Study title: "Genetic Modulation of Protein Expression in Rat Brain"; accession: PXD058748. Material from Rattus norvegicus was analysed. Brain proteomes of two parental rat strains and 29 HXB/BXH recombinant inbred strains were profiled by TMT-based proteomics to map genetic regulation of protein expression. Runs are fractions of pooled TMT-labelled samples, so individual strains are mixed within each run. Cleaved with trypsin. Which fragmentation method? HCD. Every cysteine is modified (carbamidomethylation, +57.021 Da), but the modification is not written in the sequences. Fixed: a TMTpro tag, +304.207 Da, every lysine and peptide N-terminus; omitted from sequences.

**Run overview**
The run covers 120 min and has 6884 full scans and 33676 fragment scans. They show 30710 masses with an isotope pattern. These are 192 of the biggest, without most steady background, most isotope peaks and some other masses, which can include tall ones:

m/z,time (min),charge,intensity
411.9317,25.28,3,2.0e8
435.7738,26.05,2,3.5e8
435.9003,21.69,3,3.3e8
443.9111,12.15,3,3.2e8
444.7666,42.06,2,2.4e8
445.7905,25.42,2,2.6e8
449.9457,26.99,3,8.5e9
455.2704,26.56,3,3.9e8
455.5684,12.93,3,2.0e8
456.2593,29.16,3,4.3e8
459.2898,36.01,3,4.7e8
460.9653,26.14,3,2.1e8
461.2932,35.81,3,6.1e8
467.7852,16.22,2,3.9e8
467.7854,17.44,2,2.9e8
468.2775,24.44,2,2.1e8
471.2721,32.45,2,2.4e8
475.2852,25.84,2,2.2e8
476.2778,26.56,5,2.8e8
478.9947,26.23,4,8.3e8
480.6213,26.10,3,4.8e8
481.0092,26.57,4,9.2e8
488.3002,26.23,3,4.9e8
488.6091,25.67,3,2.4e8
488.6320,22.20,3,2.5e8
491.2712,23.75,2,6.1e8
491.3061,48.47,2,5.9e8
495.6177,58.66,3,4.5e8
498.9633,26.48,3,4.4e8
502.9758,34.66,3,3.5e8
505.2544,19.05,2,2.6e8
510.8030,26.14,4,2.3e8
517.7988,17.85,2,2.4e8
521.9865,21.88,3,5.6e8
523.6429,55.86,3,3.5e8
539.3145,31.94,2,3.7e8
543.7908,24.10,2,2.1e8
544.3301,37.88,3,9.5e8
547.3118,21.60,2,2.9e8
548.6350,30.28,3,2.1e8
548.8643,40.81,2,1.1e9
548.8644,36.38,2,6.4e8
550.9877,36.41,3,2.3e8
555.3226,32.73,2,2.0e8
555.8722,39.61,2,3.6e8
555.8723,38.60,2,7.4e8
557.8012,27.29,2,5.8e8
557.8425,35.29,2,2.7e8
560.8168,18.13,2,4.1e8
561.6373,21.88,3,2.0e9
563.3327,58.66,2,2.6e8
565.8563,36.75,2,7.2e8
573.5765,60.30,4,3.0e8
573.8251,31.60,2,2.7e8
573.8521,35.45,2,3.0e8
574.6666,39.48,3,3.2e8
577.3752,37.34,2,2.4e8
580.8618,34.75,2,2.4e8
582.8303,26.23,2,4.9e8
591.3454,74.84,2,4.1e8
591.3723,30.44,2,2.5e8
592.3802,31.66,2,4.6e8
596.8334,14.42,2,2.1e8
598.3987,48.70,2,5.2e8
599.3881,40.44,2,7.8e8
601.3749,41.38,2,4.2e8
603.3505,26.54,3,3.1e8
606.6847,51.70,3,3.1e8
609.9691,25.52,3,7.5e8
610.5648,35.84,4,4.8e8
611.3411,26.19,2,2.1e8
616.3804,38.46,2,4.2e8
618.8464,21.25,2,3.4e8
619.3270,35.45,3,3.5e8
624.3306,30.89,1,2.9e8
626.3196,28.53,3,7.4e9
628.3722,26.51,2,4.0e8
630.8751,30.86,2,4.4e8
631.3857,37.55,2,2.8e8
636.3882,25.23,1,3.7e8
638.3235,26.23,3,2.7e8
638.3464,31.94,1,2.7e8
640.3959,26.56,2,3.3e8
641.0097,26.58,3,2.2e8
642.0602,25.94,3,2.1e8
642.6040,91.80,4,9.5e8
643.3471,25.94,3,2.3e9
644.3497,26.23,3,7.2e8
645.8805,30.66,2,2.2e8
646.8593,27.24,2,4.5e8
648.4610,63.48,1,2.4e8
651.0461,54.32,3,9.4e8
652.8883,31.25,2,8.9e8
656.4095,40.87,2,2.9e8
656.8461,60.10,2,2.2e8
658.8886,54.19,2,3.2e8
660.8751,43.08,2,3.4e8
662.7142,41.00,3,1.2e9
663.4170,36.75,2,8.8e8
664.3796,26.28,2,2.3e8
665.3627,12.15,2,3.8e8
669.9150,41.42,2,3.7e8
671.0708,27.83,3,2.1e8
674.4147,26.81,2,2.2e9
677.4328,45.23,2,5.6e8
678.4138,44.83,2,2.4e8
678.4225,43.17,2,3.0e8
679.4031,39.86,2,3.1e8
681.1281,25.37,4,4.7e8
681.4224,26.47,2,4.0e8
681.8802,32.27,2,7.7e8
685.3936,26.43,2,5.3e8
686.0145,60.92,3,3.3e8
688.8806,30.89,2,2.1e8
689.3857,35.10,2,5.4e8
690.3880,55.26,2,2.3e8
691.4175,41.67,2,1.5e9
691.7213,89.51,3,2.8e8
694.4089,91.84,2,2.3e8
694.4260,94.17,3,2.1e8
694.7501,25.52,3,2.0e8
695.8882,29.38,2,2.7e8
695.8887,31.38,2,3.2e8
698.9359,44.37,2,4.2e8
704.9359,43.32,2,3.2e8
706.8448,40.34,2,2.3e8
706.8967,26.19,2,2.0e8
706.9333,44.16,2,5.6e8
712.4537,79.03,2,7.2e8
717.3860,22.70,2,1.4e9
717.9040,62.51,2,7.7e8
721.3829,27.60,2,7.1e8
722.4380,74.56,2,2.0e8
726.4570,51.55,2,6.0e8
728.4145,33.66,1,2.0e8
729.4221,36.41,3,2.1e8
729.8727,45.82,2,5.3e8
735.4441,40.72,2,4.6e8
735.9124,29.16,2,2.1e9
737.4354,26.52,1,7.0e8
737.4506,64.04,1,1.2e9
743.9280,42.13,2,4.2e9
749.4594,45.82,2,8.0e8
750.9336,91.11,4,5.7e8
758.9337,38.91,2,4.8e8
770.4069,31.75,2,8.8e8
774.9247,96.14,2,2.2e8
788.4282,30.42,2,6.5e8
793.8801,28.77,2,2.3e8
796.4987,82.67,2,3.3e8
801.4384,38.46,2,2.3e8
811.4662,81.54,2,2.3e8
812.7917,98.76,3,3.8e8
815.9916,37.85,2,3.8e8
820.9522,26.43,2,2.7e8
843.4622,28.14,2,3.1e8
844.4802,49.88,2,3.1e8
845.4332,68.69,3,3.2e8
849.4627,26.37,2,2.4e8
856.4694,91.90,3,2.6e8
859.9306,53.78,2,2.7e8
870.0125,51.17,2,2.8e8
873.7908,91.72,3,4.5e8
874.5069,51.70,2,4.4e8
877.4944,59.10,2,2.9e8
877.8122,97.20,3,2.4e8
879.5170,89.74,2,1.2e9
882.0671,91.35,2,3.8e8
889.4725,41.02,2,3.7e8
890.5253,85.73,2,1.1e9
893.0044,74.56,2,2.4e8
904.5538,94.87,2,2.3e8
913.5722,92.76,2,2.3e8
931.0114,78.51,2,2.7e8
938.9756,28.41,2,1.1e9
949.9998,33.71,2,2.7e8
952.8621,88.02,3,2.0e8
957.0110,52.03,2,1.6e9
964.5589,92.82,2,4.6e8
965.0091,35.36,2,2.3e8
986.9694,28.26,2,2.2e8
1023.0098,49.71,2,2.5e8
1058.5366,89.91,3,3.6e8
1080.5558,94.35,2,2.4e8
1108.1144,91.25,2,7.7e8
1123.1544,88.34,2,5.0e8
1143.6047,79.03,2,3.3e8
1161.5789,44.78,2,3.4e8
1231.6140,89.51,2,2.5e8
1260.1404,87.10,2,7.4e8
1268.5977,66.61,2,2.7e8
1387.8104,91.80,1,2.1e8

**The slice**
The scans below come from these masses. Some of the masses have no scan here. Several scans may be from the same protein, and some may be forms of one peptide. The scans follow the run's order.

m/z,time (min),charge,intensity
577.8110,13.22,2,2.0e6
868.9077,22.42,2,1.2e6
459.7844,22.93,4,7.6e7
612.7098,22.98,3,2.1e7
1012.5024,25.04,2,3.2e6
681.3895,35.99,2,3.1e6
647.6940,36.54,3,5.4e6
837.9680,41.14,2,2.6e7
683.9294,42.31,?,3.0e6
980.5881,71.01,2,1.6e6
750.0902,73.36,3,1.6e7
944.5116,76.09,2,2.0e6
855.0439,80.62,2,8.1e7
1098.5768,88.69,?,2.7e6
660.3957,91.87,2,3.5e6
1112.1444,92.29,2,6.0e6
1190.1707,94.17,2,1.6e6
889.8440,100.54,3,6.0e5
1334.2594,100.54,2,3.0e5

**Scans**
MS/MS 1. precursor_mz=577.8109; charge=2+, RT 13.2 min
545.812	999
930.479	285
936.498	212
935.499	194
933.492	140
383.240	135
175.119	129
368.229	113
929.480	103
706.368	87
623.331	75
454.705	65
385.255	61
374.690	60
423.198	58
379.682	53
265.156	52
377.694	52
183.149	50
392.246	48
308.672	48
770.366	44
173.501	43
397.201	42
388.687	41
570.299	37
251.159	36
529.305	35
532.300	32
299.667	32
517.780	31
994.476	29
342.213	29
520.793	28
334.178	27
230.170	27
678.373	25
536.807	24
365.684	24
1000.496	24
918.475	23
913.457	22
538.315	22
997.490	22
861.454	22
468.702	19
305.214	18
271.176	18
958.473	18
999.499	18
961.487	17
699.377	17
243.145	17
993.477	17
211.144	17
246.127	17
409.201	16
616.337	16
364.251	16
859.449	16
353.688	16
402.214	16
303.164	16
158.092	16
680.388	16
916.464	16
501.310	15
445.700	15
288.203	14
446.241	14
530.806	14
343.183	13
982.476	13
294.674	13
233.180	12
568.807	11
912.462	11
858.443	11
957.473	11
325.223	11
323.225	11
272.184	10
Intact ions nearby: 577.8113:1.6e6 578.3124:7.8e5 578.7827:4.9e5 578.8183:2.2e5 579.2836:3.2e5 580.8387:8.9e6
What each peak is: 158.092 y(1)-17, 175.119 y(1), 271.176 y(2)-17, 288.203 y(2), 305.214 intact tag, 364.251 a(1), 368.229 y(3)-17, 385.255 y(3), 392.246 b(1), 538.315 a(3), 545.812 parent-64^2, 568.807 parent-18^2, 623.331 b(4), 699.377 y(7)-64, 706.368 b(5)-64, 770.366 b(5)
Leading candidate: SSSGM[+15.9949]PIR, probability 0.90
Source protein: Beta-adducin (Add2, Q05764)

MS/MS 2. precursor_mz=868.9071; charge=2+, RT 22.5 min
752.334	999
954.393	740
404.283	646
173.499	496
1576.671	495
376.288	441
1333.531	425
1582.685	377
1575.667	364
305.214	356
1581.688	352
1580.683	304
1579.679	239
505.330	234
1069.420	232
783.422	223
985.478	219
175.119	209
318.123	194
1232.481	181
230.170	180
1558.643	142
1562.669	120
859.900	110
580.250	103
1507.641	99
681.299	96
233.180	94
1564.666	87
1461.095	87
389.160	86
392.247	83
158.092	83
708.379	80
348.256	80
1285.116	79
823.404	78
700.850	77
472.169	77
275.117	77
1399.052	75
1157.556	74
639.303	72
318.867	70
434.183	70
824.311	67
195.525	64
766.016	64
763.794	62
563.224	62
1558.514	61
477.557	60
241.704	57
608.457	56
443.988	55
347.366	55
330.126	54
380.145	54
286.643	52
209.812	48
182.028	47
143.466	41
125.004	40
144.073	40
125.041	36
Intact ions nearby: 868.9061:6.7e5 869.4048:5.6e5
What each peak is: 158.092 y(1)-17, 175.119 y(1), 305.214 intact tag, 318.123 y(2)-17, 376.288 a(1), 380.145 internal TYD, 389.160 y(3)-17, 404.283 b(1), 434.183 y(8)^2, 505.330 b(2), 563.224 y(5)-17, 580.250 y(5), 681.299 y(6), 752.334 y(7), 783.422 b(4), 859.900 parent-18^2, 954.393 y(9), 985.478 b(6), 1069.420 y(10), 1157.556 b(8), 1232.481 y(11), 1333.531 y(12)
Leading candidate: VTYDSDATSSACR, probability 0.99
Source protein: Leptin receptor gene-related protein (Leprot, Q9JLS8)

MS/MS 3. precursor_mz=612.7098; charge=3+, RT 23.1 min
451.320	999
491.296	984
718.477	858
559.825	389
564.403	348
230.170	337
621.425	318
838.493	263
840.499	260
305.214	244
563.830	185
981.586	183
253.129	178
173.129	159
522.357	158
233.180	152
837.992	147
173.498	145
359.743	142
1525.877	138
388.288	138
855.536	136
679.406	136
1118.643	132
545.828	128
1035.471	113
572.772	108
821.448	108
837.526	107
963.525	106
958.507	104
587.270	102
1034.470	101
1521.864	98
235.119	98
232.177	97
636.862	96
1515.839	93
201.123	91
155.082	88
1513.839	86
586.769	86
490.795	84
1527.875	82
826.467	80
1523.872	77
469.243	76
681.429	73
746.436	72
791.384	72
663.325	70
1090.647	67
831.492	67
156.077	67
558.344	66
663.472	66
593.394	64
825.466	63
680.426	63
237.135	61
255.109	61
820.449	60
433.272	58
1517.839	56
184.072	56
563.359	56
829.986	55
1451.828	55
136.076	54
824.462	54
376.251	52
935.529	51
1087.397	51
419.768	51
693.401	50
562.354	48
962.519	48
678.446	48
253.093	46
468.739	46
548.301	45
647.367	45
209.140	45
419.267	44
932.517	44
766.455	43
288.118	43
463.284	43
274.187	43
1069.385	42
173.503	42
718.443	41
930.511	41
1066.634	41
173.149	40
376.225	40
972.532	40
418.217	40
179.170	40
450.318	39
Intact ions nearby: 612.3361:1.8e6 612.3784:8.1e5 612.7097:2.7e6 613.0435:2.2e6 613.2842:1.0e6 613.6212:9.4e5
What each peak is: 305.214 intact tag, 359.743 y(4)^2, 451.320 y(1), 491.296 b(3)^2, 559.825 b(4)^2, 564.403 y(2), 621.425 y(3), 636.862 b(6)^2, 693.401 b(7)^2, 718.477 y(4), 855.536 y(5), 981.586 b(3), 1090.647 a(4), 1118.643 b(4)
Leading candidate: KEDHPGIK, probability 0.99
Source protein: Glutathione S-transferase omega-1 (Gsto1, Q9Z339)

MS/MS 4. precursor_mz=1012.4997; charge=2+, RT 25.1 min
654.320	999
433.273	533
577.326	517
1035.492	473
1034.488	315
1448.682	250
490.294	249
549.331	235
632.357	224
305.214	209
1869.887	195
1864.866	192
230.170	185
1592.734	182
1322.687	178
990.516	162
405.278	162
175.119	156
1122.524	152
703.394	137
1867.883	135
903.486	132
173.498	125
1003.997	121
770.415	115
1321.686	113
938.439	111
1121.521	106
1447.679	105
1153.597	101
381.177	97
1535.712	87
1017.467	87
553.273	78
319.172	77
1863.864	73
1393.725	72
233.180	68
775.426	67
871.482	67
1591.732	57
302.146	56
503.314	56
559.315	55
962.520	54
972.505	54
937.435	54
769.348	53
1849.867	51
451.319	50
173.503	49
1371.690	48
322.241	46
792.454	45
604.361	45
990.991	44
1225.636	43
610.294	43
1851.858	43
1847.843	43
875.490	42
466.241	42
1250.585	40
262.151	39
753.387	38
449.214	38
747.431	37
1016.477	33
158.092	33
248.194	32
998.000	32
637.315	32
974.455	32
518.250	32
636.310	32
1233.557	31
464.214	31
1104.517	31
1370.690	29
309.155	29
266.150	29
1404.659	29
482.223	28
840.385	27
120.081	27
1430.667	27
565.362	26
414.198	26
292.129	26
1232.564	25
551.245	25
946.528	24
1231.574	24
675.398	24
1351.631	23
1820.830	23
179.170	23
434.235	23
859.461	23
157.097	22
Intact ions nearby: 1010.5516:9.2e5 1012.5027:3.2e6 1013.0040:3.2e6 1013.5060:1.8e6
What each peak is: 120.081 imm F, 158.092 y(1)-17, 175.119 y(1), 262.151 y(2), 266.150 internal PPA, 292.129 internal SFG, 302.146 y(3)-17, 305.214 intact tag, 319.172 y(3), 381.177 internal PPAD, 405.278 a(1), 414.198 internal SPTQ, 433.273 b(1), 449.214 y(4)-17, 466.241 y(4), 482.223 internal PPADT, 490.294 b(2), 549.331 a(3), 553.273 y(5), 559.315 b(3)-18, 577.326 b(3), 636.310 y(6)-18, 654.320 y(6), 747.431 a(5), 769.348 y(7), 775.426 b(5), 840.385 y(8), 875.490 a(6), 903.486 b(6), 937.435 y(9), 962.520 a(7), 972.505 b(7)-18, 990.516 b(7), 1003.997 parent-17^2, 1016.477 y(10)-18, 1017.467 y(10)-17, 1034.488 y(10), 1121.521 y(11), 1231.574 y(12)-18, 1232.564 y(12)-17, 1233.557 y(12)-17 iso1, 1370.690 b(11), 1371.690 b(11) iso1, 1447.679 y(14), 1591.732 y(16)
Leading candidate: QGSPTQSPPADTSFGSR, probability 0.99
Source protein: Regulating synaptic membrane exocytosis protein 1 (Rims1, Q9JIR4)

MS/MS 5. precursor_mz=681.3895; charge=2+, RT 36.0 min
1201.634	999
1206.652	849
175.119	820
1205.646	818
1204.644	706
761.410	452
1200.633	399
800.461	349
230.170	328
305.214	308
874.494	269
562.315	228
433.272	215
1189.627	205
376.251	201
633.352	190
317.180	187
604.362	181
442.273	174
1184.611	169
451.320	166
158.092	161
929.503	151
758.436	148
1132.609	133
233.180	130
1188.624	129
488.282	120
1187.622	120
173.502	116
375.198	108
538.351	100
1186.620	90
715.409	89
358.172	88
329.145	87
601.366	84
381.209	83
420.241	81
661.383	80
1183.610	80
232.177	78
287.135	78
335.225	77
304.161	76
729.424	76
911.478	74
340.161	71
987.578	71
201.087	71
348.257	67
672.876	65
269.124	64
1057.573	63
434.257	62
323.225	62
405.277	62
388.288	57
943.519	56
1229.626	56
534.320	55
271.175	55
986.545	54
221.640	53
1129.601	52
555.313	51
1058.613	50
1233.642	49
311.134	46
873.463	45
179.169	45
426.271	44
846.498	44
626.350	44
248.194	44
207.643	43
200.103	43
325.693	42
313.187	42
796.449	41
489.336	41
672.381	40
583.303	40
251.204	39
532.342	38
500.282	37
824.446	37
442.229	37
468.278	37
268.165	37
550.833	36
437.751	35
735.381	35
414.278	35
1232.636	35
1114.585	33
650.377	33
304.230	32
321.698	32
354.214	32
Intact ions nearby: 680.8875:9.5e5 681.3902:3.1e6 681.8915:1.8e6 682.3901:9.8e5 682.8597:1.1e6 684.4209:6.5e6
What each peak is: 158.092 y(1)-17, 175.119 y(1), 287.135 y(2)-17, 304.161 y(2), 305.214 intact tag, 311.134 internal EAQ-18, 313.187 internal AQL, 329.145 internal EAQ, 358.172 y(3)-17, 375.198 y(3), 405.277 a(1), 426.271 internal AQLL, 433.272 b(1), 442.229 internal EAQL, 488.282 y(4), 534.320 a(2), 562.315 b(2), 601.366 y(5), 633.352 b(3), 672.381 parent-18^2, 672.876 parent-17^2, 729.424 y(6), 761.410 b(4), 800.461 y(7), 846.498 a(5), 874.494 b(5), 929.503 y(8), 987.578 b(6), 1058.613 b(7)
Leading candidate: QEAQLLAER, probability 0.99
Source protein: Nuclear mitotic apparatus protein 1 (Numa1, F1LW91)
Probably co-isolated: ALDGYSK, charge 2, m/z 681.40; its peaks: 451.320 y(1), 489.336 b(2), 538.351 y(2), 604.362 b(3), 661.383 b(4), 758.436 y(4), 824.446 b(5), 873.463 y(5), 911.478 b(6), 986.545 y(6)

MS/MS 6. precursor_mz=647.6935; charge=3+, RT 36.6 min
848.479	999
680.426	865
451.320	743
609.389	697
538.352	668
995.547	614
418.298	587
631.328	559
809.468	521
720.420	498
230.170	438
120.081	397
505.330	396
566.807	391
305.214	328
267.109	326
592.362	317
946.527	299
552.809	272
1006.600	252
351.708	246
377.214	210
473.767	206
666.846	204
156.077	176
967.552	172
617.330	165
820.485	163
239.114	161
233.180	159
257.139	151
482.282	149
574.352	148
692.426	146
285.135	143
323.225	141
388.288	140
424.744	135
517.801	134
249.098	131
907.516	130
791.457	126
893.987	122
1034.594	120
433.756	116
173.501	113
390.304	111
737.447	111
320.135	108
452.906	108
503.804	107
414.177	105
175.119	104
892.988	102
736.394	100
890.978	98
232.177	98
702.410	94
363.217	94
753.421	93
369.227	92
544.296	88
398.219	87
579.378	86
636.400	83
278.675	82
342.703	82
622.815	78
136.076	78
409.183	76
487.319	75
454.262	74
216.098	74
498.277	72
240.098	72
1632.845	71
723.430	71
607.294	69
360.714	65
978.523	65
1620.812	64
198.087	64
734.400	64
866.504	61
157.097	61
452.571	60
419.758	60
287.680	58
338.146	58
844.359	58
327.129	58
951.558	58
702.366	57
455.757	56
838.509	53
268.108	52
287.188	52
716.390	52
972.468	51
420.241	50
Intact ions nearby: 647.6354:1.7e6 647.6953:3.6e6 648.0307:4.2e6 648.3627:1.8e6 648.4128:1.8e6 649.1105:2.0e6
What each peak is: 120.081 imm F, 198.087 internal SQ-18, 216.098 internal SQ, 239.114 internal HE-28, 249.098 internal HE-18, 257.139 internal FH-28, 267.109 internal HE, 285.135 internal FH, 305.214 intact tag, 320.135 internal HEA-18, 338.146 internal HEA, 390.304 a(1), 409.183 internal HEAA, 414.177 internal FHE, 418.298 b(1), 451.320 y(1), 473.767 y(6)^2, 487.319 b(2)-18, 505.330 b(2), 538.352 y(2), 566.807 b(7)^2, 574.352 b(3)-18, 592.362 b(3), 609.389 y(3), 622.815 b(8)-17^2, 631.328 b(8)^2, 666.846 b(9)^2, 680.426 y(4), 692.426 a(4), 702.366 b(10)^2, 702.410 b(4)-18, 720.420 b(4), 791.457 y(5)-18, 809.468 y(5), 820.485 a(5), 848.479 b(5), 946.527 y(6), 967.552 a(6), 978.523 b(6)-17, 995.547 b(6)
Leading candidate: LSSQQFHEAASK, probability 0.99
Source protein: MICOS complex subunit Mic25 (Chchd6, D4A7N1)

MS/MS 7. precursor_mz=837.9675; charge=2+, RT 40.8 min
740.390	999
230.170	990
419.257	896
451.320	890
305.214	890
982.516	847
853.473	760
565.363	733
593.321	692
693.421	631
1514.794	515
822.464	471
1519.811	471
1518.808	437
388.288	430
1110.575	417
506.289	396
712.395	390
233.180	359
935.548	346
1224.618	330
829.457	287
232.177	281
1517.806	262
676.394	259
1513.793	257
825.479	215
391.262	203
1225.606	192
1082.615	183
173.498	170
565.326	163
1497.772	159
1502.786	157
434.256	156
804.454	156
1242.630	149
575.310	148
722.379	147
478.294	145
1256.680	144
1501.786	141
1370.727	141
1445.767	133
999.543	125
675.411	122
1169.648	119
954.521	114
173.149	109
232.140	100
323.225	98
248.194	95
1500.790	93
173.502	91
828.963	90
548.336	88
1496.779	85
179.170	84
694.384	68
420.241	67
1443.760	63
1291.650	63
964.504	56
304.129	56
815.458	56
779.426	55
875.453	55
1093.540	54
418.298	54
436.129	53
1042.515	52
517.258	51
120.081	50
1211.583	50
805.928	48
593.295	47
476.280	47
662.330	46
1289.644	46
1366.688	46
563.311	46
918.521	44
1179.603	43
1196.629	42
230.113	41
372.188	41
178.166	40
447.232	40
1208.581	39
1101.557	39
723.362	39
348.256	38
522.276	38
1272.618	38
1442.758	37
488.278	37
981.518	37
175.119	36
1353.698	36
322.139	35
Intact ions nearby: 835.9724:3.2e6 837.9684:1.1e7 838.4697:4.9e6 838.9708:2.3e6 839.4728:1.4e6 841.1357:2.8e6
What each peak is: 120.081 imm F, 304.129 internal SSF-18, 305.214 intact tag, 322.139 internal SSF, 391.262 a(1), 419.257 b(1), 451.320 y(1), 478.294 a(2), 488.278 b(2)-18, 506.289 b(2), 548.336 y(2)-17, 565.326 a(3), 565.363 y(2), 575.310 b(3)-18, 593.321 b(3), 675.411 y(3)-18, 676.394 y(3)-17, 693.421 y(3), 712.395 a(4), 722.379 b(4)-18, 723.362 b(4)-17, 740.390 b(4), 804.454 y(4)-18, 822.464 y(4), 825.479 a(5), 828.963 parent-18^2, 829.457 parent-17^2, 853.473 b(5), 918.521 y(5)-17, 935.548 y(5), 954.521 a(6), 964.504 b(6)-18, 982.516 b(6), 1082.615 y(6), 1093.540 b(7)-17, 1110.575 b(7), 1169.648 y(7), 1196.629 a(8), 1224.618 b(8), 1256.680 y(8)
Leading candidate: NSSFLEQNK, probability 0.99
Source protein: Microtubule-associated protein (Map4, A0A8I5ZRQ1)

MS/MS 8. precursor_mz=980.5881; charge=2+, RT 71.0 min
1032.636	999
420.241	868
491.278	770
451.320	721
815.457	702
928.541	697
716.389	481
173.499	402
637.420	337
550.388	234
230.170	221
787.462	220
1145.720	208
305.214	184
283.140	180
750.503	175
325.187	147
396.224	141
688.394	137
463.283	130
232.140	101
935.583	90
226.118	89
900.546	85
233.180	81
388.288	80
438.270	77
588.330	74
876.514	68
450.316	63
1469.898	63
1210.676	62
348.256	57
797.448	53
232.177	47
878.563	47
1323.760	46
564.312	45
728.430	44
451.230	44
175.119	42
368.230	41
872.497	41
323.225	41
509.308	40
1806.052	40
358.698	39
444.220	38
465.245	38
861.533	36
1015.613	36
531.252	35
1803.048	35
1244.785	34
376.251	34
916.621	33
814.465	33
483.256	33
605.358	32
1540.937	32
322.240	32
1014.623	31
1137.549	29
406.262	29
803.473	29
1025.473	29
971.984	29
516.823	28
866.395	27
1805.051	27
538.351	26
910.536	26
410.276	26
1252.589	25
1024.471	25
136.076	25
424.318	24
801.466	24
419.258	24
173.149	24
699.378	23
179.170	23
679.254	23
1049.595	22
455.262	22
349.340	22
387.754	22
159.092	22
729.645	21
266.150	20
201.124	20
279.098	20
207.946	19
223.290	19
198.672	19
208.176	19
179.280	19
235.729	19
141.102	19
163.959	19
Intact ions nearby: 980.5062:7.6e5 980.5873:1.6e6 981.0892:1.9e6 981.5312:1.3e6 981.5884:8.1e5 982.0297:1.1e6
What each peak is: 201.124 internal LS, 226.118 internal PQ, 283.140 internal PGQ, 305.214 intact tag, 325.187 internal PQV, 396.224 internal APQV, 420.241 b(1), 438.270 internal PQVL, 451.320 y(1), 463.283 a(2), 483.256 internal PGQLS, 491.278 b(2), 516.823 y(7)^2, 550.388 y(2), 588.330 b(3), 637.420 y(3), 688.394 a(4), 716.389 b(4), 750.503 y(4), 787.462 a(5), 797.448 b(5)-18, 815.457 b(5), 861.533 y(5)-17, 878.563 y(5), 900.546 a(6), 910.536 b(6)-18, 928.541 b(6), 935.583 y(6), 1014.623 y(7)-18, 1015.613 y(7)-17, 1032.636 y(7), 1145.720 y(8), 1210.676 b(9), 1244.785 y(9), 1323.760 b(10), 1469.898 y(11), 1540.937 y(12)
Leading candidate: DAPQVLPGQLSVK, probability 0.99
Source protein: Regulating synaptic membrane exocytosis protein 1 (Rims1, Q9JIR4)

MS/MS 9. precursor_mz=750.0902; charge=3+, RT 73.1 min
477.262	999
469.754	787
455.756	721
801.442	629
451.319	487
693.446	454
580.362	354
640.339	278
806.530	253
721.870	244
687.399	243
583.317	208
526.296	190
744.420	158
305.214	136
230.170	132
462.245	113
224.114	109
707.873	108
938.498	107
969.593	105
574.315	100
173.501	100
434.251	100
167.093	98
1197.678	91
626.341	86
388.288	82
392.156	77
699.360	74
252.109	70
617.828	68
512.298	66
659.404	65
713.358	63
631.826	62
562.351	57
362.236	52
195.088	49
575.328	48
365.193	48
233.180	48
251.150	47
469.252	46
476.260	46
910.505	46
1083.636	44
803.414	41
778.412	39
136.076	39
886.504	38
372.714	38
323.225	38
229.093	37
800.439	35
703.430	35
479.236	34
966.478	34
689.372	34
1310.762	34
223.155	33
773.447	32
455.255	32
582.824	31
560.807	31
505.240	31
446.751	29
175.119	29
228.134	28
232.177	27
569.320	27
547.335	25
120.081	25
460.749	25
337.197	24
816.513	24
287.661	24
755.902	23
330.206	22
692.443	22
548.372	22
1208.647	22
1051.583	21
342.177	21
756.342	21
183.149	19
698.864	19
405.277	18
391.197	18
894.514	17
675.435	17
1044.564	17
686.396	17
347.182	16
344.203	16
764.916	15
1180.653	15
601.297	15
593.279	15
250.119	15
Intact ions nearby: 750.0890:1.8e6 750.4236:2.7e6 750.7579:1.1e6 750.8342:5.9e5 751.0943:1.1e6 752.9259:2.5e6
What each peak is: 136.076 imm Y, 167.093 internal GH-28, 195.088 internal GH, 223.155 internal HI-28, 228.134 internal IN, 229.093 internal NN, 251.150 internal HI, 252.109 internal GGH, 305.214 intact tag, 342.177 internal INN, 362.236 b(1), 365.193 internal HIN, 391.197 internal NYL, 392.156 internal NNY, 451.319 y(1), 460.749 b(7)-18^2, 462.245 internal PIGGH, 469.754 b(7)^2, 477.262 b(2), 479.236 internal HINN, 505.240 internal INNY, 526.296 b(8)^2, 562.351 y(2)-18, 574.315 b(3), 575.328 internal PIGGHI, 580.362 y(2), 583.317 b(9)^2, 631.826 b(10)-17^2, 640.339 b(10)^2, 659.404 a(4), 675.435 y(3)-18, 687.399 b(4), 693.446 y(3), 713.358 b(11)-17^2, 721.870 b(11)^2, 744.420 b(5), 773.447 a(6), 778.412 b(12)^2, 801.442 b(6), 806.530 y(4), 886.504 y(13)^2, 910.505 a(7), 938.498 b(7), 969.593 y(5), 1051.583 b(8), 1083.636 y(6), 1180.653 y(7)-17, 1197.678 y(7), 1310.762 y(8)
Leading candidate: GDPIGGHINNYLLEK, probability 0.99
Source protein: Unconventional myosin-Id (Myo1d, Q63357)

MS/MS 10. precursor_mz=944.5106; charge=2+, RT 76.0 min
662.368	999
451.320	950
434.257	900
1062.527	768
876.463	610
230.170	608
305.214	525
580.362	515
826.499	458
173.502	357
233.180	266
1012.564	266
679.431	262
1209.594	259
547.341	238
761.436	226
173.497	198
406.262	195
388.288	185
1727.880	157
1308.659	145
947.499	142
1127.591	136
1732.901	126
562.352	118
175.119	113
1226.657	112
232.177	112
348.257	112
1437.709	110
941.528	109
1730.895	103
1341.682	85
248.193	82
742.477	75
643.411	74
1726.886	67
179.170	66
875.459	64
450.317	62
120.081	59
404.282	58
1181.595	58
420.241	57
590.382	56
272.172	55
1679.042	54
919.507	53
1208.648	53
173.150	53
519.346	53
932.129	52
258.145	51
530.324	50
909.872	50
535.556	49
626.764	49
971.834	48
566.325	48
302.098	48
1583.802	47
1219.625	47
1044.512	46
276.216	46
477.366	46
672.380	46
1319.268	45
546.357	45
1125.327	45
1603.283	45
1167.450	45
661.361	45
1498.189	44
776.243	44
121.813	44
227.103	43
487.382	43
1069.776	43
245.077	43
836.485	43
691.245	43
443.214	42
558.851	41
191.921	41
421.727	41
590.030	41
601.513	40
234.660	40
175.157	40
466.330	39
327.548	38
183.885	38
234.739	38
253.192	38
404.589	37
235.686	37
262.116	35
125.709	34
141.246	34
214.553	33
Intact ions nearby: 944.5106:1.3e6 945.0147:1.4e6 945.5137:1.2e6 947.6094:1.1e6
What each peak is: 120.081 imm F, 302.098 internal DAD, 305.214 intact tag, 406.262 a(1), 434.257 b(1), 443.214 internal LDVD, 451.320 y(1), 519.346 a(2), 547.341 b(2), 562.352 y(2)-18, 580.362 y(2), 662.368 b(3), 679.431 y(3), 761.436 b(4), 826.499 y(4), 876.463 b(5), 919.507 a(6), 941.528 y(5), 947.499 b(6), 1012.564 y(6), 1044.512 b(7)-18, 1062.527 b(7), 1127.591 y(7), 1181.595 a(8), 1208.648 y(8)-18, 1209.594 b(8), 1226.657 y(8), 1308.659 b(9), 1341.682 y(9), 1437.709 b(10)
Leading candidate: ELDVDADFVEK, probability 0.99
Source protein: Nuclear receptor-binding factor 2 (Nrbf2, Q9QYK3)

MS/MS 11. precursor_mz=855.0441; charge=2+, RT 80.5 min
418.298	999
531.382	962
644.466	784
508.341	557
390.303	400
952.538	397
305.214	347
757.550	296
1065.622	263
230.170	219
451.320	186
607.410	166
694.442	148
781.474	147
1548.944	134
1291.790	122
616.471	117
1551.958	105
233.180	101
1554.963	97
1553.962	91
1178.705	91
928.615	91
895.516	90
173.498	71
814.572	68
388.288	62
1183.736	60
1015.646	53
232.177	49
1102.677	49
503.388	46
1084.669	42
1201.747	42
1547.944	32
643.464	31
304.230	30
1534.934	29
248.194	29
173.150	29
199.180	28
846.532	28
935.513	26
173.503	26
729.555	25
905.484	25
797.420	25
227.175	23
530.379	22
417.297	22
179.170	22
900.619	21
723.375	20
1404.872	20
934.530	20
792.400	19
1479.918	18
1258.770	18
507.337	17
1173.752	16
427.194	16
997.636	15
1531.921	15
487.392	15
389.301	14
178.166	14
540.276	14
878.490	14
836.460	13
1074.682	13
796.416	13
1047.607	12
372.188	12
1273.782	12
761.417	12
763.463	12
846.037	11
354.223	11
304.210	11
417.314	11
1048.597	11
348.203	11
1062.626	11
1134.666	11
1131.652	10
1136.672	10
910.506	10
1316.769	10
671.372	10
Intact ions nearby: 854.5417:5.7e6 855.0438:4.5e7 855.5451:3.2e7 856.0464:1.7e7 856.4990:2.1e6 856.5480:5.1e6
What each peak is: 199.180 internal LI-28, 227.175 internal LI, 305.214 intact tag, 372.188 internal IGNS, 390.303 a(1), 418.298 b(1), 451.320 y(1), 503.388 a(2), 508.341 y(2), 531.382 b(2), 607.410 y(3), 616.471 a(3), 644.466 b(3), 694.442 y(4), 729.555 a(4), 757.550 b(4), 763.463 y(5)-18, 781.474 y(5), 814.572 b(5), 846.037 parent-18^2, 846.532 parent-17^2, 878.490 y(6)-17, 895.516 y(6), 900.619 a(6), 928.615 b(6), 934.530 y(7)-18, 935.513 y(7)-17, 952.538 y(7), 997.636 b(7)-18, 1015.646 b(7), 1047.607 y(8)-18, 1048.597 y(8)-17, 1065.622 y(8), 1074.682 a(8), 1084.669 b(8)-18, 1102.677 b(8), 1173.752 a(9), 1178.705 y(9), 1183.736 b(9)-18, 1201.747 b(9), 1258.770 b(10), 1273.782 y(10)-18, 1291.790 y(10)
Leading candidate: LLIIGNSSVGK, probability 0.35 or LLLIGNSSVGK, probability 0.35 or ILIIGNSSVGK, probability 0.25
Source protein: Ras-related protein Rab-3B (Rab3b, Q63941) (or a close relative)

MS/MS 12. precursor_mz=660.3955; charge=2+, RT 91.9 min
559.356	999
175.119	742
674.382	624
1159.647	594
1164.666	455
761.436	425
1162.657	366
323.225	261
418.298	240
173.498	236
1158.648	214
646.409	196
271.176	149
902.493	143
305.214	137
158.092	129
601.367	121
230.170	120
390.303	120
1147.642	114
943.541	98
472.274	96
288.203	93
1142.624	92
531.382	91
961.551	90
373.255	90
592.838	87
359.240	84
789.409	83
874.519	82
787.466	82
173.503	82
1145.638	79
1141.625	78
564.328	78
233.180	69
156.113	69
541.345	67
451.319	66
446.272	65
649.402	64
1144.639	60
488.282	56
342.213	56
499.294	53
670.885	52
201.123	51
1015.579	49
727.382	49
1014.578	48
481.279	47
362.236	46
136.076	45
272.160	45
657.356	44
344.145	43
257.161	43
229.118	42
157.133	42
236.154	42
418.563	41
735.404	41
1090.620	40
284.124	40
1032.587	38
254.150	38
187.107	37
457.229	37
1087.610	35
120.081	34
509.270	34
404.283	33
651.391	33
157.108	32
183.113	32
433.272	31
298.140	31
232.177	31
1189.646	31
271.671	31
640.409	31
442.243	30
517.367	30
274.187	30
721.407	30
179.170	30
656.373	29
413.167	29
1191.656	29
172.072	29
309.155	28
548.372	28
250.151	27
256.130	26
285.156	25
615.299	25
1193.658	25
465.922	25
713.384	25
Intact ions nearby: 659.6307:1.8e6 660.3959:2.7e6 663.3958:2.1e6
What each peak is: 157.108 y(1)-18, 158.092 y(1)-17, 175.119 y(1), 183.113 internal LS-18, 201.123 internal LS, 229.118 internal LD, 254.150 internal LSA-18, 271.176 y(2)-17, 271.671 y(5)-17^2, 272.160 internal LSA, 288.203 y(2), 305.214 intact tag, 342.213 y(3)-17, 344.145 internal LDD, 359.240 y(3), 390.303 a(1), 418.298 b(1), 446.272 y(4), 457.229 internal LDDL, 531.382 b(2), 541.345 y(5)-18, 559.356 y(5), 646.409 b(3), 651.391 parent-18^2, 656.373 y(6)-18, 657.356 y(6)-17, 674.382 y(6), 761.436 b(4), 789.409 y(7), 874.519 b(5), 902.493 y(8), 943.541 b(6)-18, 961.551 b(6), 1014.578 b(7)-18, 1015.579 b(7)-18 iso1, 1032.587 b(7)
Leading candidate: LLDDLSALR, probability 0.99
Source protein: Nuclear mitotic apparatus protein 1 (Numa1, F1LW91)

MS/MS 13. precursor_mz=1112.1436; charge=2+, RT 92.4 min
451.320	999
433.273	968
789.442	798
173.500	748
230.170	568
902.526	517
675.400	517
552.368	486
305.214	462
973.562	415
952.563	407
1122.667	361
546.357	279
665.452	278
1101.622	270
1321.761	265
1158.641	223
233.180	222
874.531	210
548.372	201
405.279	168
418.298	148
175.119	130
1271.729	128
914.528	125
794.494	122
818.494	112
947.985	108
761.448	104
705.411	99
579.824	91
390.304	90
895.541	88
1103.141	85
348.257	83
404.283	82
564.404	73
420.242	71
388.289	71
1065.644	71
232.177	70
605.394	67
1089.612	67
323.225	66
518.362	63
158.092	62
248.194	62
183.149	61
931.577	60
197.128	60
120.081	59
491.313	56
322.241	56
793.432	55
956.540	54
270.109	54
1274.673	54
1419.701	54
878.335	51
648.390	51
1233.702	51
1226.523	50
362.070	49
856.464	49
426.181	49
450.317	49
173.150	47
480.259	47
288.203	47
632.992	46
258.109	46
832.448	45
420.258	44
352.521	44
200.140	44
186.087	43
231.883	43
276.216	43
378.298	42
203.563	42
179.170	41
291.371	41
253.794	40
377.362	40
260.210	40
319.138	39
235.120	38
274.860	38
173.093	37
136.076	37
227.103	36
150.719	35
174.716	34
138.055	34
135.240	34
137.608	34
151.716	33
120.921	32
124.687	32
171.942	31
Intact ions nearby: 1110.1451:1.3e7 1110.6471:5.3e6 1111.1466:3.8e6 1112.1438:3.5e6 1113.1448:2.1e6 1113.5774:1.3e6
What each peak is: 158.092 internal QG-28, 186.087 internal QG, 305.214 intact tag, 405.279 a(1), 433.273 b(1), 451.320 y(1), 518.362 a(2), 546.357 b(2), 552.368 y(2), 665.452 y(3), 675.400 b(3), 761.448 a(4), 789.442 b(4), 794.494 y(4), 874.531 a(5), 895.541 y(5), 902.526 b(5), 952.563 y(6), 956.540 b(6)-17, 973.562 b(6), 1065.644 y(7), 1101.622 b(7), 1103.141 parent-18^2, 1122.667 y(8), 1158.641 b(8), 1233.702 y(9)-17, 1271.729 b(9), 1321.761 y(10)
Leading candidate: QLENIAQGIGTELTK, probability 0.99
Source protein: Protein phosphatase 4, regulatory subunit 4 (Ppp4r4, A0A8I6ADF5)

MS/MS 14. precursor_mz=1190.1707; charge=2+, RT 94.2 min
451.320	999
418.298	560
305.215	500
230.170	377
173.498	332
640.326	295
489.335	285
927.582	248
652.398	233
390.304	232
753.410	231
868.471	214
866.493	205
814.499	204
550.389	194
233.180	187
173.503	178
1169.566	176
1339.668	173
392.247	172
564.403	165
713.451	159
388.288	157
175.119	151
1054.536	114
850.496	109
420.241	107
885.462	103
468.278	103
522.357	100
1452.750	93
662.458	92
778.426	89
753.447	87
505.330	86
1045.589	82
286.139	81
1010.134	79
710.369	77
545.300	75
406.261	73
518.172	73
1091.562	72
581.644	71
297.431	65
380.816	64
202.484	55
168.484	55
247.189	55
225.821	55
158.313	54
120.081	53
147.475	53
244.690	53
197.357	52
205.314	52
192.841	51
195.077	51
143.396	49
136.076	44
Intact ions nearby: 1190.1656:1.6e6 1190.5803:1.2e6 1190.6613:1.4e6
What each peak is: 136.076 imm Y, 286.139 internal DVA, 305.215 intact tag, 390.304 a(1), 418.298 b(1), 451.320 y(1), 489.335 b(2), 550.389 y(2), 652.398 b(3), 713.451 y(3), 753.447 b(4), 814.499 y(4), 868.471 b(5), 927.582 y(5), 1054.536 b(7), 1169.566 b(8), 1339.668 b(10), 1452.750 b(11)
Leading candidate: IAYTDADDVAILTYVK, probability 0.99
Source protein: Telomeric repeat-binding factor 2-interacting protein 1 (Terf2ip, Q5EAN7)

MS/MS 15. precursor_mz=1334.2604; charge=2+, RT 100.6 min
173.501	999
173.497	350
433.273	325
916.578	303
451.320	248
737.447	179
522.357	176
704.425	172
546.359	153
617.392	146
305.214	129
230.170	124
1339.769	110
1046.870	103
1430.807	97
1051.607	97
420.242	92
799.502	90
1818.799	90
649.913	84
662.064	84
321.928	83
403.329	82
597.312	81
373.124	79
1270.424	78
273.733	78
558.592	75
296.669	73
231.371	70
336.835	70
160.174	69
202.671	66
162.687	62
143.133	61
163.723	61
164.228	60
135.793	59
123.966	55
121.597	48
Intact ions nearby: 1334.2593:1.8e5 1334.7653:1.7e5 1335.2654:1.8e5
What each peak is: 305.214 intact tag, 433.273 b(1), 451.320 y(1), 522.357 y(2), 546.359 b(2), 617.392 b(3), 704.425 b(4), 737.447 y(4), 799.502 b(5)-18, 916.578 b(6), 1051.607 y(7), 1430.807 b(11)
Leading candidate: QLASLVADLQSSVSNLSQAK, probability 0.99
Source protein: Nuclear mitotic apparatus protein 1 (Numa1, F1LW91)

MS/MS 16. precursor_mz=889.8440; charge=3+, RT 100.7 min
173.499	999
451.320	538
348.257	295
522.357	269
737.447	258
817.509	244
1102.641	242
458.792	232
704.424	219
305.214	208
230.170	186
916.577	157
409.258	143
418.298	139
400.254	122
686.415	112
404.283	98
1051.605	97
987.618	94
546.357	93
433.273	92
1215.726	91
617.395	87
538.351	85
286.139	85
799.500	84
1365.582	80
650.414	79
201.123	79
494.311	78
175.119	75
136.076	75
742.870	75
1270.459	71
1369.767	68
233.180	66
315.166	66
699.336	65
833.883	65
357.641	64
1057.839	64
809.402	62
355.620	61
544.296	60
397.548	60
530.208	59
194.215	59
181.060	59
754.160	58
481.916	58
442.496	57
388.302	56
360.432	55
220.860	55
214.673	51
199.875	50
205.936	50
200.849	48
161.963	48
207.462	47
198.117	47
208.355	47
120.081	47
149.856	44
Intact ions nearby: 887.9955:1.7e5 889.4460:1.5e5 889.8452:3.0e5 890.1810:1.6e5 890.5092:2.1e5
Same neutral mass as scan 15, at another charge and at about the same time. Shared peaks include scan 15's b(2), b(3), b(4), b(6), y(1), y(2), y(4) and y(7).
What each peak is: 286.139 internal VAD, 305.214 intact tag, 315.166 internal SNL, 433.273 b(1), 451.320 y(1), 522.357 y(2), 546.357 b(2), 617.395 b(3), 650.414 y(3), 686.415 b(4)-18, 704.424 b(4), 737.447 y(4), 799.500 b(5)-18, 817.509 b(5), 916.577 b(6), 987.618 b(7), 1051.605 y(7), 1102.641 b(8), 1215.726 b(9)
Leading candidate: QLASLVADLQSSVSNLSQAK, probability 0.99
Source protein: Nuclear mitotic apparatus protein 1 (Numa1, F1LW91)

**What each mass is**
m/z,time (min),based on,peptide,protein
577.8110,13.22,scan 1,SSSGM[+15.9949]PIR,Add2
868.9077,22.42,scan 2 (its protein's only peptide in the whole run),VTYDSDATSSACR,Leprot (rests on one peptide)
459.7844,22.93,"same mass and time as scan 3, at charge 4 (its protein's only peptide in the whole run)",KEDHPGIK,Gsto1 (rests on one peptide)
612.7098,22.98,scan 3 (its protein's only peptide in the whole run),KEDHPGIK,Gsto1 (rests on one peptide)
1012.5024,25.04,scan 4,QGSPTQSPPADTSFGSR,Rims1
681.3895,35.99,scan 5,QEAQLLAER,Numa1
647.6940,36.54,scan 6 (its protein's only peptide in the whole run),LSSQQFHEAASK,Chchd6 (rests on one peptide)
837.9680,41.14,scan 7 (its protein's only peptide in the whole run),NSSFLEQNK,Map4 (rests on one peptide)
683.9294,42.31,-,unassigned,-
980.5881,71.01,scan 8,DAPQVLPGQLSVK,Rims1
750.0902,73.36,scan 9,GDPIGGHINNYLLEK,Myo1d
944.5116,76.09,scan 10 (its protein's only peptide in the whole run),ELDVDADFVEK,Nrbf2 (rests on one peptide)
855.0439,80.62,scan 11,LLIIGNSSVGK (I or L uncertain),Rab3b (or a close relative)
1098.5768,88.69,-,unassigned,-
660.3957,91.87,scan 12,LLDDLSALR,Numa1
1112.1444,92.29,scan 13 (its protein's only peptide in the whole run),QLENIAQGIGTELTK,Ppp4r4 (rests on one peptide)
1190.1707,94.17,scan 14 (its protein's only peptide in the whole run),IAYTDADDVAILTYVK,Terf2ip (rests on one peptide)
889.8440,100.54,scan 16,QLASLVADLQSSVSNLSQAK,Numa1
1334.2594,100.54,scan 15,QLASLVADLQSSVSNLSQAK,Numa1

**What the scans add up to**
- Scans 4 and 8: 2 peptides of Regulating synaptic membrane exocytosis protein 1 (Rims1, Q9JIR4). These scans cover residues 751-763 and 1173-1189 of its 1615 residues.
- Scans 5, 12, 15 and 16: 3 peptides of Nuclear mitotic apparatus protein 1 (Numa1, F1LW91). These scans cover residues 444-452, 461-480 and 887-895 of its 2106 residues.